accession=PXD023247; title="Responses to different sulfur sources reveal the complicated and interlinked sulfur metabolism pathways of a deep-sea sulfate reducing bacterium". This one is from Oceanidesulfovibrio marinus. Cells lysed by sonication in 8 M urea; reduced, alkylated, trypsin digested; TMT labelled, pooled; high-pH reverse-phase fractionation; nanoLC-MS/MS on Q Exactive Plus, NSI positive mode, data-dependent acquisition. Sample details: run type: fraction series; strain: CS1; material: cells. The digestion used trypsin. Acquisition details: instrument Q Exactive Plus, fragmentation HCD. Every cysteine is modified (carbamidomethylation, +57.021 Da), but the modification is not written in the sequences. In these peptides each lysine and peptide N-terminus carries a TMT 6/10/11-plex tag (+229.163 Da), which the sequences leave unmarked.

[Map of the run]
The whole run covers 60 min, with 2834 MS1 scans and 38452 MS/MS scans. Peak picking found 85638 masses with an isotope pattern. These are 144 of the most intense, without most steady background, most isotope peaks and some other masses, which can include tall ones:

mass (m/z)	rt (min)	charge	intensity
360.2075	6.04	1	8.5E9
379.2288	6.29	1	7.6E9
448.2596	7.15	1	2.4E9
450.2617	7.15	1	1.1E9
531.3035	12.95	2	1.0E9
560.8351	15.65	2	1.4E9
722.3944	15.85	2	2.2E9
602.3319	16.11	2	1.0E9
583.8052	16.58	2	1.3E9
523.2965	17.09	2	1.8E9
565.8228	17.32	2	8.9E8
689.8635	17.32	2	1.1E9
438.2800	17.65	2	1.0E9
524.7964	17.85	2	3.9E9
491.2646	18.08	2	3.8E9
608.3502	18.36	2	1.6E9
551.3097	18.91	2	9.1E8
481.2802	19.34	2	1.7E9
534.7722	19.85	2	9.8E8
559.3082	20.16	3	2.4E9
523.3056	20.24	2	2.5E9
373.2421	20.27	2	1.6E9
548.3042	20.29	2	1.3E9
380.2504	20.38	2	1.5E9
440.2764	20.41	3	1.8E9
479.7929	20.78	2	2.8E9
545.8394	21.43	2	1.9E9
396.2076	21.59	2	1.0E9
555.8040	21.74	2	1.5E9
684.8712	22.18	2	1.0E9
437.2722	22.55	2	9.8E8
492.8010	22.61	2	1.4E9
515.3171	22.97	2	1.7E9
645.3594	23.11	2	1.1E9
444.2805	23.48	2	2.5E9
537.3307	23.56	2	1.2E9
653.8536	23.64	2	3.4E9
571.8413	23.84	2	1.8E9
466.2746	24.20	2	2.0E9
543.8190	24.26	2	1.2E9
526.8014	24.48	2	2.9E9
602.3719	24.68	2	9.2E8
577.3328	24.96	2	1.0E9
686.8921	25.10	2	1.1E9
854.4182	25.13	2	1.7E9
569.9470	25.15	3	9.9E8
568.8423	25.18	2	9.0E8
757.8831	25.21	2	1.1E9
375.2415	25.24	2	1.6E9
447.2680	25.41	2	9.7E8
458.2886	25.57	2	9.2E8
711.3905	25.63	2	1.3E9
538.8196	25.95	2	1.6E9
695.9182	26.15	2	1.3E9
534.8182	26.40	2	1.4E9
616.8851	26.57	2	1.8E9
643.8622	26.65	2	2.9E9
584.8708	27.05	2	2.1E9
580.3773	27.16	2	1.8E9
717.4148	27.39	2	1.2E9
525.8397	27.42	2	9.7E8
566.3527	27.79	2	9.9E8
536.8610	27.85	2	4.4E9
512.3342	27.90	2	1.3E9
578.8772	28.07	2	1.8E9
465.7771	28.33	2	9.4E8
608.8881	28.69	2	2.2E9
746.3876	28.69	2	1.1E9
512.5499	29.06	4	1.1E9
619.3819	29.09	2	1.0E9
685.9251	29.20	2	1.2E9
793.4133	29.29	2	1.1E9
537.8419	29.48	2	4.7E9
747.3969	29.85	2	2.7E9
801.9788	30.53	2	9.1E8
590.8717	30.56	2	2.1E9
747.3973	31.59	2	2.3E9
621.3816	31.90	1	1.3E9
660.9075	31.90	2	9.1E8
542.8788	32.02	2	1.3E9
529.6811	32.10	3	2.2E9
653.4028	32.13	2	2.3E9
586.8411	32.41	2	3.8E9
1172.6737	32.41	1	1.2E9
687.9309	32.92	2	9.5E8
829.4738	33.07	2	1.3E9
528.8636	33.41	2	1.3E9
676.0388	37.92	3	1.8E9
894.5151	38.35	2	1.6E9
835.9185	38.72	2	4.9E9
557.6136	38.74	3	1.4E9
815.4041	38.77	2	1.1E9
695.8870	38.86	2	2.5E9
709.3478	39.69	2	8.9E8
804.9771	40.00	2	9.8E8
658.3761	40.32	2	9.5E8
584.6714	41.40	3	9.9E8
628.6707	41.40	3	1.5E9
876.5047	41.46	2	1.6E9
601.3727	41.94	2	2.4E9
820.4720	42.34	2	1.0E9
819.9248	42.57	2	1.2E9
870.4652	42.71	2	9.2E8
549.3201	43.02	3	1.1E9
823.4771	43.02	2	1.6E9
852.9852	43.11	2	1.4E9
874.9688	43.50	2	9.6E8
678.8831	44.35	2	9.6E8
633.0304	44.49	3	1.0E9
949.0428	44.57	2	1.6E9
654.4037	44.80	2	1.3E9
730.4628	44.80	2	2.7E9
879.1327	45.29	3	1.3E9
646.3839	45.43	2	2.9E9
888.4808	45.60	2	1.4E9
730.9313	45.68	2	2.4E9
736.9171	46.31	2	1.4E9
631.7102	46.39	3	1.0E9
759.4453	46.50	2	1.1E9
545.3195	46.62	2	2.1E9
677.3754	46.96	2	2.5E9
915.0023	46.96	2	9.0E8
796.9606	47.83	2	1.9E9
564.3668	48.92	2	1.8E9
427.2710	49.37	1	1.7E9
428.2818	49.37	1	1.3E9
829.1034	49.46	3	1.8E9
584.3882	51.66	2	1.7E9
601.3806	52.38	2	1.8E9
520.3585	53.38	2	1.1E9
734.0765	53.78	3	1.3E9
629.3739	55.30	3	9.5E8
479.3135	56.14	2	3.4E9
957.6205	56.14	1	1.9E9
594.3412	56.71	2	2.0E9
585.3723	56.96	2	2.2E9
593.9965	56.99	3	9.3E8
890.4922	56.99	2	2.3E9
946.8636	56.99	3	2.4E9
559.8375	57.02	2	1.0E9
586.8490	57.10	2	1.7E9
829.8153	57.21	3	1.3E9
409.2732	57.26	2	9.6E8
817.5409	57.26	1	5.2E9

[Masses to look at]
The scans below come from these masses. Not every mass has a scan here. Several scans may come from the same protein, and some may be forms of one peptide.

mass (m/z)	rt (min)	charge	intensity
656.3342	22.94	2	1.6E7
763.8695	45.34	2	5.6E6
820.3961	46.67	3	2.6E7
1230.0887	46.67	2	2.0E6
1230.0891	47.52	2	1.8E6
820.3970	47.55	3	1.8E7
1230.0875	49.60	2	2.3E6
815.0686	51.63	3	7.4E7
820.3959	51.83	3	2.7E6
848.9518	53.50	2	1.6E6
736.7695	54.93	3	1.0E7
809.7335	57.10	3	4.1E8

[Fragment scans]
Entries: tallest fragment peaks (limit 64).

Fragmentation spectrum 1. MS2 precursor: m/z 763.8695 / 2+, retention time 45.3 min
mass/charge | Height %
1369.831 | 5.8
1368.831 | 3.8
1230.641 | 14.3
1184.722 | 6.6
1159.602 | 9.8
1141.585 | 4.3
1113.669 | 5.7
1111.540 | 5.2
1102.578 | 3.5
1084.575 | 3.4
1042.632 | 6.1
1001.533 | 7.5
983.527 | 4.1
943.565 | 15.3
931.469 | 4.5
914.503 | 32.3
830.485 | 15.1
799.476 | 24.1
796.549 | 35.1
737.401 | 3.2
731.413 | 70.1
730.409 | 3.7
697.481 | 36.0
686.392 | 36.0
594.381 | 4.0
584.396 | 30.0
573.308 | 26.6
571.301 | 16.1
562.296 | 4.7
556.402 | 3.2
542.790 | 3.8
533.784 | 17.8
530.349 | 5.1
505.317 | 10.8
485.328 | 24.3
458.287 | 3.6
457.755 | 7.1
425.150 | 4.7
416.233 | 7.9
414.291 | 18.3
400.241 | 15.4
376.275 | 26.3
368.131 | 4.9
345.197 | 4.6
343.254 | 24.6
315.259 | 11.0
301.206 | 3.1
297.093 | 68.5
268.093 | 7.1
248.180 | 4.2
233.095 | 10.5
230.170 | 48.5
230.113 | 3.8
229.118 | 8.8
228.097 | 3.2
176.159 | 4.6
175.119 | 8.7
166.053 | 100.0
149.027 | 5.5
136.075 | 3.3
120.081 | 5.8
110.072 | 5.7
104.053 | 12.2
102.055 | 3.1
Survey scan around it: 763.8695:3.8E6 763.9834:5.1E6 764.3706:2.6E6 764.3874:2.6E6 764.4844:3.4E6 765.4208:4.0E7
Proposed sequence: DLDLIDSTGAMM(+15.99)
Reliability: 98%
Assigned peaks:
166.053,y1
297.093,y2
230.170,cleaved tag
686.392,b4
914.503,b6
573.308,b3
799.476,b5
1230.641,b10
104.053,imm. M
233.095,y2-CH4SO
1159.602,b9
1001.533,b7
368.131,y3
425.150,y4
345.197,b1
1141.585,b9-H2O
983.527,b7-H2O
230.113,int TGA
1102.578,b8
1084.575,b8-H2O
102.055,y1-CH4SO

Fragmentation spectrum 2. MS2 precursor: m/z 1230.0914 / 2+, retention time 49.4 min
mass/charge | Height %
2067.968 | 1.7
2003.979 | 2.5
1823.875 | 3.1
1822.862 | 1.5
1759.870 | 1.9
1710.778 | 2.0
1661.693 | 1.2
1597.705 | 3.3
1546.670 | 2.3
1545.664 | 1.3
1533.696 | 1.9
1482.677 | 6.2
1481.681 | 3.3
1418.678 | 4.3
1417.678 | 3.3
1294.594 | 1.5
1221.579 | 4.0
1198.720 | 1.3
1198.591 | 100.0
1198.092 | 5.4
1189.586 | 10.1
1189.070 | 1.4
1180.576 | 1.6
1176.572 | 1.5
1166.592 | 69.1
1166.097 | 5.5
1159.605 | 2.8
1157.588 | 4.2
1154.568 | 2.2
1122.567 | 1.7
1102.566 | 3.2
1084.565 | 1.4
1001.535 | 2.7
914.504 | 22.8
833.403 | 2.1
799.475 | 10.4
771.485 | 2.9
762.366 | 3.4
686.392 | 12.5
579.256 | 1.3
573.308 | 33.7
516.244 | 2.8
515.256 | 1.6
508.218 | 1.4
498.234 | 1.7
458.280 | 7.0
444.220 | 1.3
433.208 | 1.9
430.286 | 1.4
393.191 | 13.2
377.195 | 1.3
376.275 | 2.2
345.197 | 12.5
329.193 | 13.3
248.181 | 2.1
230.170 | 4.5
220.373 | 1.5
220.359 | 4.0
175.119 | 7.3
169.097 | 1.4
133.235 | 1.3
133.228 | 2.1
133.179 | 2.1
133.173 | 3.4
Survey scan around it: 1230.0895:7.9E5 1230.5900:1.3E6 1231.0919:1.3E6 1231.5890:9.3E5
Relative to scan 1, this peptide measures about 932.44 Da heavier. Recurring here: that scan's b1, b3, b4, b5, b6, b7 and b9.
Proposed sequence: DLDLIDSTGAM(+15.99)MTASLADAM(+15.99)R
Reliability: 50%
Alternative assignments: DLDLIDSTGAMM(+15.99)TASLADAM(+15.99)R [45%]
These differ only in where the modification sits.
Assigned peaks (top candidate):
573.308,b3
914.504,b6
329.193,y3-CH4SO
393.191,y3
686.392,b4
345.197,b1
799.475,b5
175.119,y1
458.280,b2
1198.092,precursor-CH4SO(2+)
230.170,cleaved tag
1221.579,precursor-NH3(2+)
1823.875,y18-CH4SO+i
771.485,a5
1159.605,b9
1001.535,b7
1546.670,y15+i
515.256,y5-CH4SO
1822.862,y18-CH4SO
508.218,y4
1084.565,b8-H2O
430.286,a2
1545.664,y15
579.256,y5
444.220,y4-CH4SO

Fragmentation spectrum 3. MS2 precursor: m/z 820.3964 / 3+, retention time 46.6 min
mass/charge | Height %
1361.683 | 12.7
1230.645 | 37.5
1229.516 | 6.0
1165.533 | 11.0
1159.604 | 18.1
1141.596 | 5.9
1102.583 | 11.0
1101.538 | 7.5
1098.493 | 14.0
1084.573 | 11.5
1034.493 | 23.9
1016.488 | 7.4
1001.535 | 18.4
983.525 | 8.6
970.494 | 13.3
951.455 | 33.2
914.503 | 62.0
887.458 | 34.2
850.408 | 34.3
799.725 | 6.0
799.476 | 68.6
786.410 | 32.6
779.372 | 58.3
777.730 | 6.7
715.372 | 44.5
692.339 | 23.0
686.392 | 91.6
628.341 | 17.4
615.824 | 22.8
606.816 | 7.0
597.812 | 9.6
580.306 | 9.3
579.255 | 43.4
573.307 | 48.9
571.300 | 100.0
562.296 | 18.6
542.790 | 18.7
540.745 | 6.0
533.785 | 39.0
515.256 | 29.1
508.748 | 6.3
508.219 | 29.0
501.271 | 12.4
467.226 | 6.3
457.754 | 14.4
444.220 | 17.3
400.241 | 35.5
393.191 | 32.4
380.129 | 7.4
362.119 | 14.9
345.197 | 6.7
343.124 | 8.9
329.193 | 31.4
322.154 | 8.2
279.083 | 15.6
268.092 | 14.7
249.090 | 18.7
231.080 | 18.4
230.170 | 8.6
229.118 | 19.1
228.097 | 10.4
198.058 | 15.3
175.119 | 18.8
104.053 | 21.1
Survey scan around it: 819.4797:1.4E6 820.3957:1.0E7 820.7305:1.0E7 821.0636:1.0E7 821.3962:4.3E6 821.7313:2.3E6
Compared with scan 1, the neutral mass is about 932.44 Da heavier. Recurring here: that scan's b3, b4, b5, b6, b7, b8, b9 and b10. Moved by the same mass: scan 1's y1 to 1098.493 (y10 here).
Proposed sequence: DLDLIDSTGAMM(+15.99)TASLADAM(+15.99)R
Reliability: 98%
Assigned peaks:
686.392,b4
799.476,b5
914.503,b6
779.372,y7
573.307,b3
715.372,y7-CH4SO
579.255,y5
1230.645,b10
850.408,y8
887.458,y9-CH4SO
951.455,y9
786.410,y8-CH4SO
393.191,y3
329.193,y3-CH4SO
515.256,y5-CH4SO
508.219,y4
1034.493,y10-CH4SO
692.339,y6
104.053,imm. M
229.118,int LD
175.119,y1
249.090,int M(+15.99)T
1001.535,b7
231.080,int M(+15.99)T-H2O
1159.604,b9
628.341,y6-CH4SO
444.220,y4-CH4SO
279.083,int MM(+15.99)
362.119,int MM(+15.99)T-H2O
1098.493,y10
1361.683,b11
1084.573,b8-H2O
1165.533,y11-CH4SO
1102.583,b8
983.525,b7-H2O
230.170,cleaved tag
322.154,y2
380.129,int MM(+15.99)T
345.197,b1
467.226,y9-H2O(2+)
540.745,y10-H2O(2+)
1141.596,b9-H2O

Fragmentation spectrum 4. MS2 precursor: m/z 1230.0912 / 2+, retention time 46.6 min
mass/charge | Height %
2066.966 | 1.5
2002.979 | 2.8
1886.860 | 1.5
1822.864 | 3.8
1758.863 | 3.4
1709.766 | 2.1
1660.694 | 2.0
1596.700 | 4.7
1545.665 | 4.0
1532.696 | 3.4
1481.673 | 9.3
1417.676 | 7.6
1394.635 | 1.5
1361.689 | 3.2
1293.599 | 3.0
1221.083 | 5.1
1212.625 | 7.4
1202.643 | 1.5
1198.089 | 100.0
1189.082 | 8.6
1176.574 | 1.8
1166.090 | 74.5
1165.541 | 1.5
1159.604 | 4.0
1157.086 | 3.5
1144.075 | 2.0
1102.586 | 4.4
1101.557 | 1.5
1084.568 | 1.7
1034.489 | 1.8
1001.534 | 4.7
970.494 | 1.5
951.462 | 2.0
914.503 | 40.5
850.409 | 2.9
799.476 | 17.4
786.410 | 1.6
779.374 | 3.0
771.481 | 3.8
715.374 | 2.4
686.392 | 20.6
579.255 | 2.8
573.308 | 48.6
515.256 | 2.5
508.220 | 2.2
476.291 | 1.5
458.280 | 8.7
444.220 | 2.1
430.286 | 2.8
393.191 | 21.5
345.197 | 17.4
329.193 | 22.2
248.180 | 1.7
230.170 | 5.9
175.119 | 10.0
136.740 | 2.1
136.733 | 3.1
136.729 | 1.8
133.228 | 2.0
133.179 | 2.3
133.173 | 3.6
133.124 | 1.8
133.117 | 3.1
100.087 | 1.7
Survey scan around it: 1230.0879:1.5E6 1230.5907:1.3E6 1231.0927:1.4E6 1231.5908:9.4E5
Same neutral mass as scan 3, in a different charge state and at about the same time. Recurring here: that scan's b11, y1, y3, y4, y5, y7, y8 and y9.
Proposed sequence: DLDLIDSTGAMM(+15.99)TASLADAM(+15.99)R
Reliability: 85%
Alternative assignments: DLDLIDSTGAM(+15.99)MTASLADAM(+15.99)R [10%]
These differ only in where the modification sits.
Assigned peaks (top candidate):
1198.089,precursor-CH4SO(2+)
573.308,b3
914.503,b6
329.193,y3-CH4SO
393.191,y3
686.392,b4
345.197,b1
799.476,b5
175.119,y1
1481.673,y15-CH4SO
458.280,b2
1212.625,b10-H2O
230.170,cleaved tag
1221.083,precursor-H2O(2+)
1596.700,y16-CH4SO
1001.534,b7
1102.586,b8
1159.604,b9
1545.665,y15
771.481,a5
1822.864,y18-CH4SO
1361.689,b11
1293.599,y13-CH4SO
779.374,y7
850.409,y8
2002.979,b18-CH4SO
579.255,y5
430.286,a2
515.256,y5-CH4SO
715.374,y7-CH4SO
508.220,y4
444.220,y4-CH4SO
951.462,y9
1660.694,y16
1034.489,y10-CH4SO
1084.568,b8-H2O
786.410,y8-CH4SO
2066.966,b18
1394.635,y14-CH4SO
1886.860,y18

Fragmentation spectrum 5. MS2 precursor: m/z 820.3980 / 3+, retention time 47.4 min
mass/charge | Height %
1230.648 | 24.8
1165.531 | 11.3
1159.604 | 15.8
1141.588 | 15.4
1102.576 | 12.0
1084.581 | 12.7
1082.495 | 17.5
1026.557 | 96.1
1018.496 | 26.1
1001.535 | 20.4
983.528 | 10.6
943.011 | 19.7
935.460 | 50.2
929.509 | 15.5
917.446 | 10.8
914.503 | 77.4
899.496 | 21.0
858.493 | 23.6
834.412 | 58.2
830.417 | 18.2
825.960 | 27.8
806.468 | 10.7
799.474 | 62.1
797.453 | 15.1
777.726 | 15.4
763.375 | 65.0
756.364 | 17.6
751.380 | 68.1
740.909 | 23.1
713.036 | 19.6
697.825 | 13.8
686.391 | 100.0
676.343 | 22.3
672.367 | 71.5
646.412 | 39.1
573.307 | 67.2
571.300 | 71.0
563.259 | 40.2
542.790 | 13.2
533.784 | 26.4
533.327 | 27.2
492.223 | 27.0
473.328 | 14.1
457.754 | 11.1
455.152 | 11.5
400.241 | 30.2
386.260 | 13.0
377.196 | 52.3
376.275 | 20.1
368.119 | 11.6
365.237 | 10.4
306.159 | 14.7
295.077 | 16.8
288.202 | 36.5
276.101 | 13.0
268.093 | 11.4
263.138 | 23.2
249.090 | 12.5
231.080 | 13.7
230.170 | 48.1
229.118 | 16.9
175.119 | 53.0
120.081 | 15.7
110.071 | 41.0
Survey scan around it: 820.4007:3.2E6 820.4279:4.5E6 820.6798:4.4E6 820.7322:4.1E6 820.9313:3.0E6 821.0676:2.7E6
Same neutral mass as scan 4, at another charge. A modification may sit on another residue here, which would move the fragments between the two sites. Recurring here: that scan's b3, b4, b5, b6, b7, b8, b9 and y1.
Proposed sequence: DLDLIDSTGAM(+15.99)M(+15.99)TASLADAMR
Reliability: 99%
Assigned peaks:
686.391,b4
914.503,b6
573.307,b3
763.375,y7
799.474,b5
834.412,y8
175.119,y1
377.196,y3
935.460,y9
230.170,cleaved tag
563.259,y5
492.223,y4
1018.496,y10-CH4SO
1230.648,b10
676.343,y6
1001.535,b7
1082.495,y10
229.118,int LD
295.077,int M(+15.99)M(+15.99)
1159.604,b9
1141.588,b9-H2O
306.159,y2
231.080,int M(+15.99)T-H2O
276.101,int GAM(+15.99)
249.090,int M(+15.99)T
1102.576,b8
1165.531,y11-CH4SO
917.446,y9-H2O
983.528,b7-H2O

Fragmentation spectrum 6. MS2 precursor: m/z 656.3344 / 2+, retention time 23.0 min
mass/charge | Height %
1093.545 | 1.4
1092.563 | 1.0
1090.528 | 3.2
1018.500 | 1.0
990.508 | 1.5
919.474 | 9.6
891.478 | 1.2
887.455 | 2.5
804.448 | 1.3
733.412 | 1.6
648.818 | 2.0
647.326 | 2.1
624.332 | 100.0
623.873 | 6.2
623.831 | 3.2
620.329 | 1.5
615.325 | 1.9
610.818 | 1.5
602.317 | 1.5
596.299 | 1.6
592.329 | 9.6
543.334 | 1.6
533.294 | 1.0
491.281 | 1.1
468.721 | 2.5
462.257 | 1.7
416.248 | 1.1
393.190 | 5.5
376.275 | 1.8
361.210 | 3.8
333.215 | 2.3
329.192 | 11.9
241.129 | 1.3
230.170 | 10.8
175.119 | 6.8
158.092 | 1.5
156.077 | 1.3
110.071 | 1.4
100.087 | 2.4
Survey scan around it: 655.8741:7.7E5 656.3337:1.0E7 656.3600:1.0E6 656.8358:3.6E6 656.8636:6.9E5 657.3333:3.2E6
Proposed sequence: MTASLADAM(+15.99)R
Reliability: 99%
Assigned peaks:
624.332,precursor-CH4SO(2+)
329.192,y3-CH4SO
230.170,cleaved tag
919.474,b7
592.329,a4
175.119,y1
393.190,y3
361.210,b1
887.455,y9-CH4SO
333.215,a1
647.326,precursor-H2O(2+)
462.257,b2
733.412,b5
602.317,b4-H2O
158.092,y1-NH3
620.329,b4
990.508,b8
804.448,b6
891.478,a7
533.294,b3

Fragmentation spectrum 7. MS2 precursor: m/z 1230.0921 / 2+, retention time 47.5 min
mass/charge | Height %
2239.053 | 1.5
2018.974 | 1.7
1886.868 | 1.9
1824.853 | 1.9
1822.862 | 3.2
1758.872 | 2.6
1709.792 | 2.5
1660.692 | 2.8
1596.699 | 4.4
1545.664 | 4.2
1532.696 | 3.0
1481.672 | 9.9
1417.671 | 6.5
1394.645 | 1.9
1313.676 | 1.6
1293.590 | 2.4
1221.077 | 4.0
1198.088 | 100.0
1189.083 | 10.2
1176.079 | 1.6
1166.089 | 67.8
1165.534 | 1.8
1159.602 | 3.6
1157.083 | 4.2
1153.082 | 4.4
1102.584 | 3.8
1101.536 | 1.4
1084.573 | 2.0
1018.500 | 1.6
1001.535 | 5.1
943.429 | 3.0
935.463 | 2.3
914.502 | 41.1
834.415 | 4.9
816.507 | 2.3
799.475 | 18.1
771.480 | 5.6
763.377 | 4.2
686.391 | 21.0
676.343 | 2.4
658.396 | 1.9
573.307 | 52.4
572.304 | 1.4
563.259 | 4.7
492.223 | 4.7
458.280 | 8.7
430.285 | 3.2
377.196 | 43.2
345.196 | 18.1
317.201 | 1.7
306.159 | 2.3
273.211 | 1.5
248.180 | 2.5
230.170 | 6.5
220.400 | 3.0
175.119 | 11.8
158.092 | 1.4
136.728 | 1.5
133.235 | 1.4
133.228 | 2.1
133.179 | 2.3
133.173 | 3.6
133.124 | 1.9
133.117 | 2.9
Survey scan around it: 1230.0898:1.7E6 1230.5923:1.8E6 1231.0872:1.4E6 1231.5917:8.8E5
Same precursor as scan 4. A modification may sit on another residue here, which would move the fragments between the two sites. The peaks in common include that scan's b6, b7, b8, b9, y1, y15, y16 and y18.
Proposed sequence: DLDLIDSTGAM(+15.99)M(+15.99)TASLADAMR
Reliability: 99%
Assigned peaks:
1198.088,precursor-CH4SO(2+)
573.307,b3
377.196,y3
914.502,b6
686.391,b4
345.196,b1
799.475,b5
175.119,y1
1481.672,y15-CH4SO
458.280,b2
230.170,cleaved tag
771.480,a5
1001.535,b7
834.415,y8
492.223,y4
563.259,y5
1596.699,y16-CH4SO
1545.664,y15
763.377,y7
1221.077,precursor-H2O(2+)
1102.584,b8
1159.602,b9
1822.862,y18-CH4SO
430.285,a2
1660.692,y16
676.343,y6
1293.590,y13-CH4SO
306.159,y2
935.463,y9
1084.573,b8-H2O
658.396,a4
1394.645,y14-CH4SO
1886.868,y18
1165.534,y11-CH4SO
2018.974,b18-CH4SO
317.201,a1
1313.676,b11-CH4SO
1018.500,y10-CH4SO
158.092,y1-NH3

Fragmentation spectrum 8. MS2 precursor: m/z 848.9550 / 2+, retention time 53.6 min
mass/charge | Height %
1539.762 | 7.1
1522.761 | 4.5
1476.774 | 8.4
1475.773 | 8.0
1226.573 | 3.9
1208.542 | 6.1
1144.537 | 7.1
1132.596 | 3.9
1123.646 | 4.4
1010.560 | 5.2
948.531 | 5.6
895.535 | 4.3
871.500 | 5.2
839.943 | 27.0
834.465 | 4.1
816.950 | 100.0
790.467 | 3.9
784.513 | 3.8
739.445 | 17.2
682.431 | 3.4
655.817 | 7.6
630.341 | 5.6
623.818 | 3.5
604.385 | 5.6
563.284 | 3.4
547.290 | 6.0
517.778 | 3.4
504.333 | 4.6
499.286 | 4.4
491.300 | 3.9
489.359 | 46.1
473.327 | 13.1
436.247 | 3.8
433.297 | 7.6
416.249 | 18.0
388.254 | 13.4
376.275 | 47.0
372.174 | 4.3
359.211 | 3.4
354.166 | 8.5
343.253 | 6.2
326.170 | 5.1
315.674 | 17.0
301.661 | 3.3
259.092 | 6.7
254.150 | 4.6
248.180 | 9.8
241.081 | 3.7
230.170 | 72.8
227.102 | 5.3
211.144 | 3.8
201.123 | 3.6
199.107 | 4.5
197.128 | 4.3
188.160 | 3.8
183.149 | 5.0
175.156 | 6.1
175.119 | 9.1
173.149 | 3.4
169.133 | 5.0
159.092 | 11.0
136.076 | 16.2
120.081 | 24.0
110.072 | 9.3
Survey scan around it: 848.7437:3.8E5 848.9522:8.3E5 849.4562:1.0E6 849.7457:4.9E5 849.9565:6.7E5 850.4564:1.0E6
Proposed sequence: WMW(+15.99)GTWDLK
Reliability: 65%
Alternative assignments: WM(+15.99)WGTWDLK [35%]
These differ only in where the modification sits.
Assigned peaks (top candidate):
230.170,cleaved tag
376.275,y1
489.359,y2
839.943,precursor-H2O(2+)
416.249,b1
388.254,a1
159.092,imm. W
1208.542,b7
547.290,b2
604.385,y3
948.531,y6
790.467,y4
1132.596,y7-H2O

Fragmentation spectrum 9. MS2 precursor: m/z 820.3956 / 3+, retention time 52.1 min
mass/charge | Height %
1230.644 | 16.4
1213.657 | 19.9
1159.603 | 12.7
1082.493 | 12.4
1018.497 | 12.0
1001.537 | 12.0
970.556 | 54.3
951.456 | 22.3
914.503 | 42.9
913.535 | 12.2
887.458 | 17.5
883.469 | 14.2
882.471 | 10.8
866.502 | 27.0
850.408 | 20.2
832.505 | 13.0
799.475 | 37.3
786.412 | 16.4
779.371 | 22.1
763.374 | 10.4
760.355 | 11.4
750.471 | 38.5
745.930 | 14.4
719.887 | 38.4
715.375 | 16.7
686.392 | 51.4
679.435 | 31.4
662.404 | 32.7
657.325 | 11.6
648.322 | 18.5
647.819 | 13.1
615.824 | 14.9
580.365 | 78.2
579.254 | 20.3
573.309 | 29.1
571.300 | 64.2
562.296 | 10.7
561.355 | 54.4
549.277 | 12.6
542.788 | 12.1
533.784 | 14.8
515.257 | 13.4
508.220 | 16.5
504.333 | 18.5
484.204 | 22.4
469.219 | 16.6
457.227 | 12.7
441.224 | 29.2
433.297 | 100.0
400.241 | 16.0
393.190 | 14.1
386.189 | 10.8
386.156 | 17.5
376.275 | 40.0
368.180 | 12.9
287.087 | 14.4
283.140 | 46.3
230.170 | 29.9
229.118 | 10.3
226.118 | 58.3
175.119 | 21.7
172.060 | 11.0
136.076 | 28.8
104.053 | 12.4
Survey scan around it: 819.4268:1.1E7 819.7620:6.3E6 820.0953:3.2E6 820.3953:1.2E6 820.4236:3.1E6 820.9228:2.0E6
Same precursor as scan 3, but 6 min later. A modification may sit on another residue here, which would move the fragments between the two sites. Recurring here: that scan's b10, y1, y3, y4, y5, y7, y8 and y9.
Proposed sequence: DLDLIDSTGAM(+15.99)MTASLADAM(+15.99)R
Reliability: 90%
Alternative assignments: DLDLIDSTGAMM(+15.99)TASLADAM(+15.99)R [10%]
These differ only in where the modification sits.
Assigned peaks (top candidate):
686.392,b4
914.503,b6
799.475,b5
230.170,cleaved tag
573.309,b3
951.456,y9
779.371,y7
175.119,y1
579.254,y5
850.408,y8
887.458,y9-CH4SO
715.375,y7-CH4SO
508.220,y4
1230.644,b10
786.412,y8-CH4SO
393.190,y3
515.257,y5-CH4SO
457.227,int DLID
1159.603,b9
1082.493,y10
104.053,imm. M
1018.497,y10-CH4SO
1001.537,b7

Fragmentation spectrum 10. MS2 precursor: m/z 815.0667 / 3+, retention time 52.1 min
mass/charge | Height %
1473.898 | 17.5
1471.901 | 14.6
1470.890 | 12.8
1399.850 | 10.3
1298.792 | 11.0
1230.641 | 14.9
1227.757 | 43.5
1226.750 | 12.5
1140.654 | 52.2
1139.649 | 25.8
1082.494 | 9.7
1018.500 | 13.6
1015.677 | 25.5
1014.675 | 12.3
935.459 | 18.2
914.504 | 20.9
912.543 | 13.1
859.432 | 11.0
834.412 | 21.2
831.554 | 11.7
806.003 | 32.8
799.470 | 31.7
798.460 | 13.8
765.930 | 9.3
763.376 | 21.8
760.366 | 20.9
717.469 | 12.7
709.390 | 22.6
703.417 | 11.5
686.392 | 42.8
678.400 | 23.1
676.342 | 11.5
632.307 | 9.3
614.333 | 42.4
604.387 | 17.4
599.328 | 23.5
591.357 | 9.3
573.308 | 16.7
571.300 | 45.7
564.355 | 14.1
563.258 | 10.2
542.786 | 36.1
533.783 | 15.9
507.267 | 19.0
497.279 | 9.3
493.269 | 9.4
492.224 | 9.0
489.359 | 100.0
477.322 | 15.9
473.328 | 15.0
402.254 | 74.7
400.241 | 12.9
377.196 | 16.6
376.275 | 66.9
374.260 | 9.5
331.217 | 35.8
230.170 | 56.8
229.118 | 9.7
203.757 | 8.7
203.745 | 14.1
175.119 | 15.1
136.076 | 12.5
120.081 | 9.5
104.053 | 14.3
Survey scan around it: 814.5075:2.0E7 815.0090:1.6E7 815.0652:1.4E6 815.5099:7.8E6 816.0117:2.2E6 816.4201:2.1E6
Against scan 9, the neutral mass is about 15.99 Da lighter. Shared peaks include scan 9's b3, b4, b5, b6, b10, y1 and y10. Moved by the same mass: that scan's y3 to 377.196, y4 to 492.224, y5 to 563.258, y7 to 763.376, y8 to 834.412.
Proposed sequence: DLDLIDSTGAMM(+15.99)TASLADAMR
Reliability: 95%
Assigned peaks:
230.170,cleaved tag
686.392,b4
799.470,b5
763.376,y7
834.412,y8
914.504,b6
935.459,y9
573.308,b3
377.196,y3
175.119,y1
1230.641,b10
104.053,imm. M
1018.500,y10-CH4SO
676.342,y6
563.258,y5
1082.494,y10
492.224,y4

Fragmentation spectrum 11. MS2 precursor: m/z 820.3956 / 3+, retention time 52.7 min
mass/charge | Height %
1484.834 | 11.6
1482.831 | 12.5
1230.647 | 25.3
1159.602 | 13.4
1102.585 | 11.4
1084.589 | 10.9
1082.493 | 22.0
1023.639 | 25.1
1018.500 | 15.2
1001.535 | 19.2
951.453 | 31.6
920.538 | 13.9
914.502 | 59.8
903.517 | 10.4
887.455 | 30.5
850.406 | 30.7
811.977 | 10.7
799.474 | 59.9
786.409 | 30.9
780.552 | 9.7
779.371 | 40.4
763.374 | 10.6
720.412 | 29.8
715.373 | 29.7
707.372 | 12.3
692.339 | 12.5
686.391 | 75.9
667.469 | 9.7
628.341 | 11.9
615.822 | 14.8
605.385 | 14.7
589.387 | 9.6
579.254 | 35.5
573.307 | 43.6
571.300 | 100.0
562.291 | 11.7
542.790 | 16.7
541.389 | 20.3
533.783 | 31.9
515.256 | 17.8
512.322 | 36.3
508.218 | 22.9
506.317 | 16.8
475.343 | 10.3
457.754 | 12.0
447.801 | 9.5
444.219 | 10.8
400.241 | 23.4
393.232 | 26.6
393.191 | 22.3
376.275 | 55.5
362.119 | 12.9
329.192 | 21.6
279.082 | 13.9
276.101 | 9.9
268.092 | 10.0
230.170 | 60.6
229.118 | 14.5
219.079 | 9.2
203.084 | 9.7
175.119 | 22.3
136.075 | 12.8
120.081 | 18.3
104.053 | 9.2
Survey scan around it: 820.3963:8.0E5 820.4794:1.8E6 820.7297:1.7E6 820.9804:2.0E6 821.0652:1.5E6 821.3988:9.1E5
Same precursor as scan 9. Recurring here: that scan's y1, y3, y4, y5, y7, y8, y9 and y10.
Proposed sequence: DLDLIDSTGAM(+15.99)MTASLADAM(+15.99)R
Reliability: 90%
Alternative assignments: DLDLIDSTGAMM(+15.99)TASLADAM(+15.99)R [5%]
These differ only in where the modification sits.
Assigned peaks (top candidate):
686.391,b4
230.170,cleaved tag
799.474,b5
914.502,b6
573.307,b3
779.371,y7
579.254,y5
951.453,y9
786.409,y8-CH4SO
850.406,y8
887.455,y9-CH4SO
715.373,y7-CH4SO
1230.647,b10
508.218,y4
175.119,y1
393.191,y3
1082.493,y10
329.192,y3-CH4SO
1001.535,b7
515.256,y5-CH4SO
1018.500,y10-CH4SO
1159.602,b9
692.339,y6
628.341,y6-CH4SO
1102.585,b8
444.219,y4-CH4SO
276.101,int GAM(+15.99)
104.053,imm. M

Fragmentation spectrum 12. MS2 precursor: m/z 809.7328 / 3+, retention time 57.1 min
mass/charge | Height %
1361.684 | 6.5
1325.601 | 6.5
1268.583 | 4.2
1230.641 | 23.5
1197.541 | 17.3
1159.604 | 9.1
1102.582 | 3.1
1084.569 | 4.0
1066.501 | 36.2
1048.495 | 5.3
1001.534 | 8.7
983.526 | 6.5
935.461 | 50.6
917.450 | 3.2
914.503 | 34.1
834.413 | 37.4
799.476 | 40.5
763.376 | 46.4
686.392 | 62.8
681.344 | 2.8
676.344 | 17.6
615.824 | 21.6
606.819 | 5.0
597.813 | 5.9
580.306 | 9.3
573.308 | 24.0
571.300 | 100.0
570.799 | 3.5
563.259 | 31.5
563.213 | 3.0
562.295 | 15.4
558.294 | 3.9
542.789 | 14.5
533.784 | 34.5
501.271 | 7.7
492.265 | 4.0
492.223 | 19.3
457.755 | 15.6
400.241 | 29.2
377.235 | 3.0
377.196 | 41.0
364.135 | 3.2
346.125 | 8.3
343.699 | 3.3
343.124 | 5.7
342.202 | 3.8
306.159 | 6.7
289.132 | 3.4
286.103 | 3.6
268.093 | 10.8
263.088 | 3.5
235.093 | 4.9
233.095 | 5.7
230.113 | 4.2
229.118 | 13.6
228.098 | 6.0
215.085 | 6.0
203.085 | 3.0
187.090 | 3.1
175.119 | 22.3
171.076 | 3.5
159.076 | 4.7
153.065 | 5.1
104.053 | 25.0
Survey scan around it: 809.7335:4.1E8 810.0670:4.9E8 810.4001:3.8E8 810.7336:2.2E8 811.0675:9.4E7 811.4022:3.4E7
Against scan 10, this peptide measures about 16.00 Da lighter. The peaks in common include that scan's y1, y3, y4, y5, y6, y7, y8 and y9. Moved by the same mass: scan 10's y10 to 1066.501.
Proposed sequence: DLDLIDSTGAMMTASLADAMR
Reliability: 99%
Assigned peaks:
686.392,b4
935.461,y9
763.376,y7
377.196,y3
799.476,b5
834.413,y8
1066.501,y10
914.503,b6
563.259,y5
104.053,imm. M
573.308,b3
1230.641,b10
175.119,y1
492.223,y4
676.344,y6
1197.541,y11
229.118,int LD
1159.604,b9
1001.534,b7
346.125,int MMT-H2O
306.159,y2
1361.684,b11
983.526,b7-H2O
1325.601,y13
215.085,int MT-H2O
233.095,int MT
1048.495,y10-H2O
235.093,int MM-CO
159.076,int TG
230.113,int TGA
1268.583,y12
1084.569,b8-H2O
342.202,int LDL
263.088,int MM
289.132,y2-NH3
364.135,int MMT
917.450,y9-H2O
1102.582,b8
203.085,int AM

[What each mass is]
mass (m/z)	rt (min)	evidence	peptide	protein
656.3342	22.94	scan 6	MTASLADAM(+15.99)R	Glycine betaine ABC transporter substrate-binding protein (A0A6P1ZJF1)
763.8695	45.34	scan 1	DLDLIDSTGAMM(+15.99)	Glycine betaine ABC transporter substrate-binding protein (A0A6P1ZJF1)
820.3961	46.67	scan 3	DLDLIDSTGAMM(+15.99)TASLADAM(+15.99)R	Glycine betaine ABC transporter substrate-binding protein (A0A6P1ZJF1)
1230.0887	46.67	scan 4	DLDLIDSTGAMM(+15.99)TASLADAM(+15.99)R (site uncertain)	Glycine betaine ABC transporter substrate-binding protein (A0A6P1ZJF1)
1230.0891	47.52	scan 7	DLDLIDSTGAM(+15.99)M(+15.99)TASLADAMR	Glycine betaine ABC transporter substrate-binding protein (A0A6P1ZJF1)
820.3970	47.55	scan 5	DLDLIDSTGAM(+15.99)M(+15.99)TASLADAMR	Glycine betaine ABC transporter substrate-binding protein (A0A6P1ZJF1)
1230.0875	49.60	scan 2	DLDLIDSTGAM(+15.99)MTASLADAM(+15.99)R (site uncertain)	Glycine betaine ABC transporter substrate-binding protein (A0A6P1ZJF1)
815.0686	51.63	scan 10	DLDLIDSTGAMM(+15.99)TASLADAMR	Glycine betaine ABC transporter substrate-binding protein (A0A6P1ZJF1)
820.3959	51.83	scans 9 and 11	DLDLIDSTGAM(+15.99)MTASLADAM(+15.99)R (site uncertain)	Glycine betaine ABC transporter substrate-binding protein (A0A6P1ZJF1)
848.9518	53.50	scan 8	WMW(+15.99)GTWDLK (site uncertain)	Glycine betaine ABC transporter substrate-binding protein (A0A6P1ZJF1)
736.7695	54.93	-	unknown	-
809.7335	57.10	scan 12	DLDLIDSTGAMMTASLADAMR	Glycine betaine ABC transporter substrate-binding protein (A0A6P1ZJF1)

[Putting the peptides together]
- Scans 1, 2, 3, 4, 5, 6, 7, 8, 9, 10, 11 and 12: 4 peptides of Glycine betaine ABC transporter substrate-binding protein (DQK91_03140, A0A6P1ZJF1). These scans cover residues 162-182 and 196-204 of its 283 residues.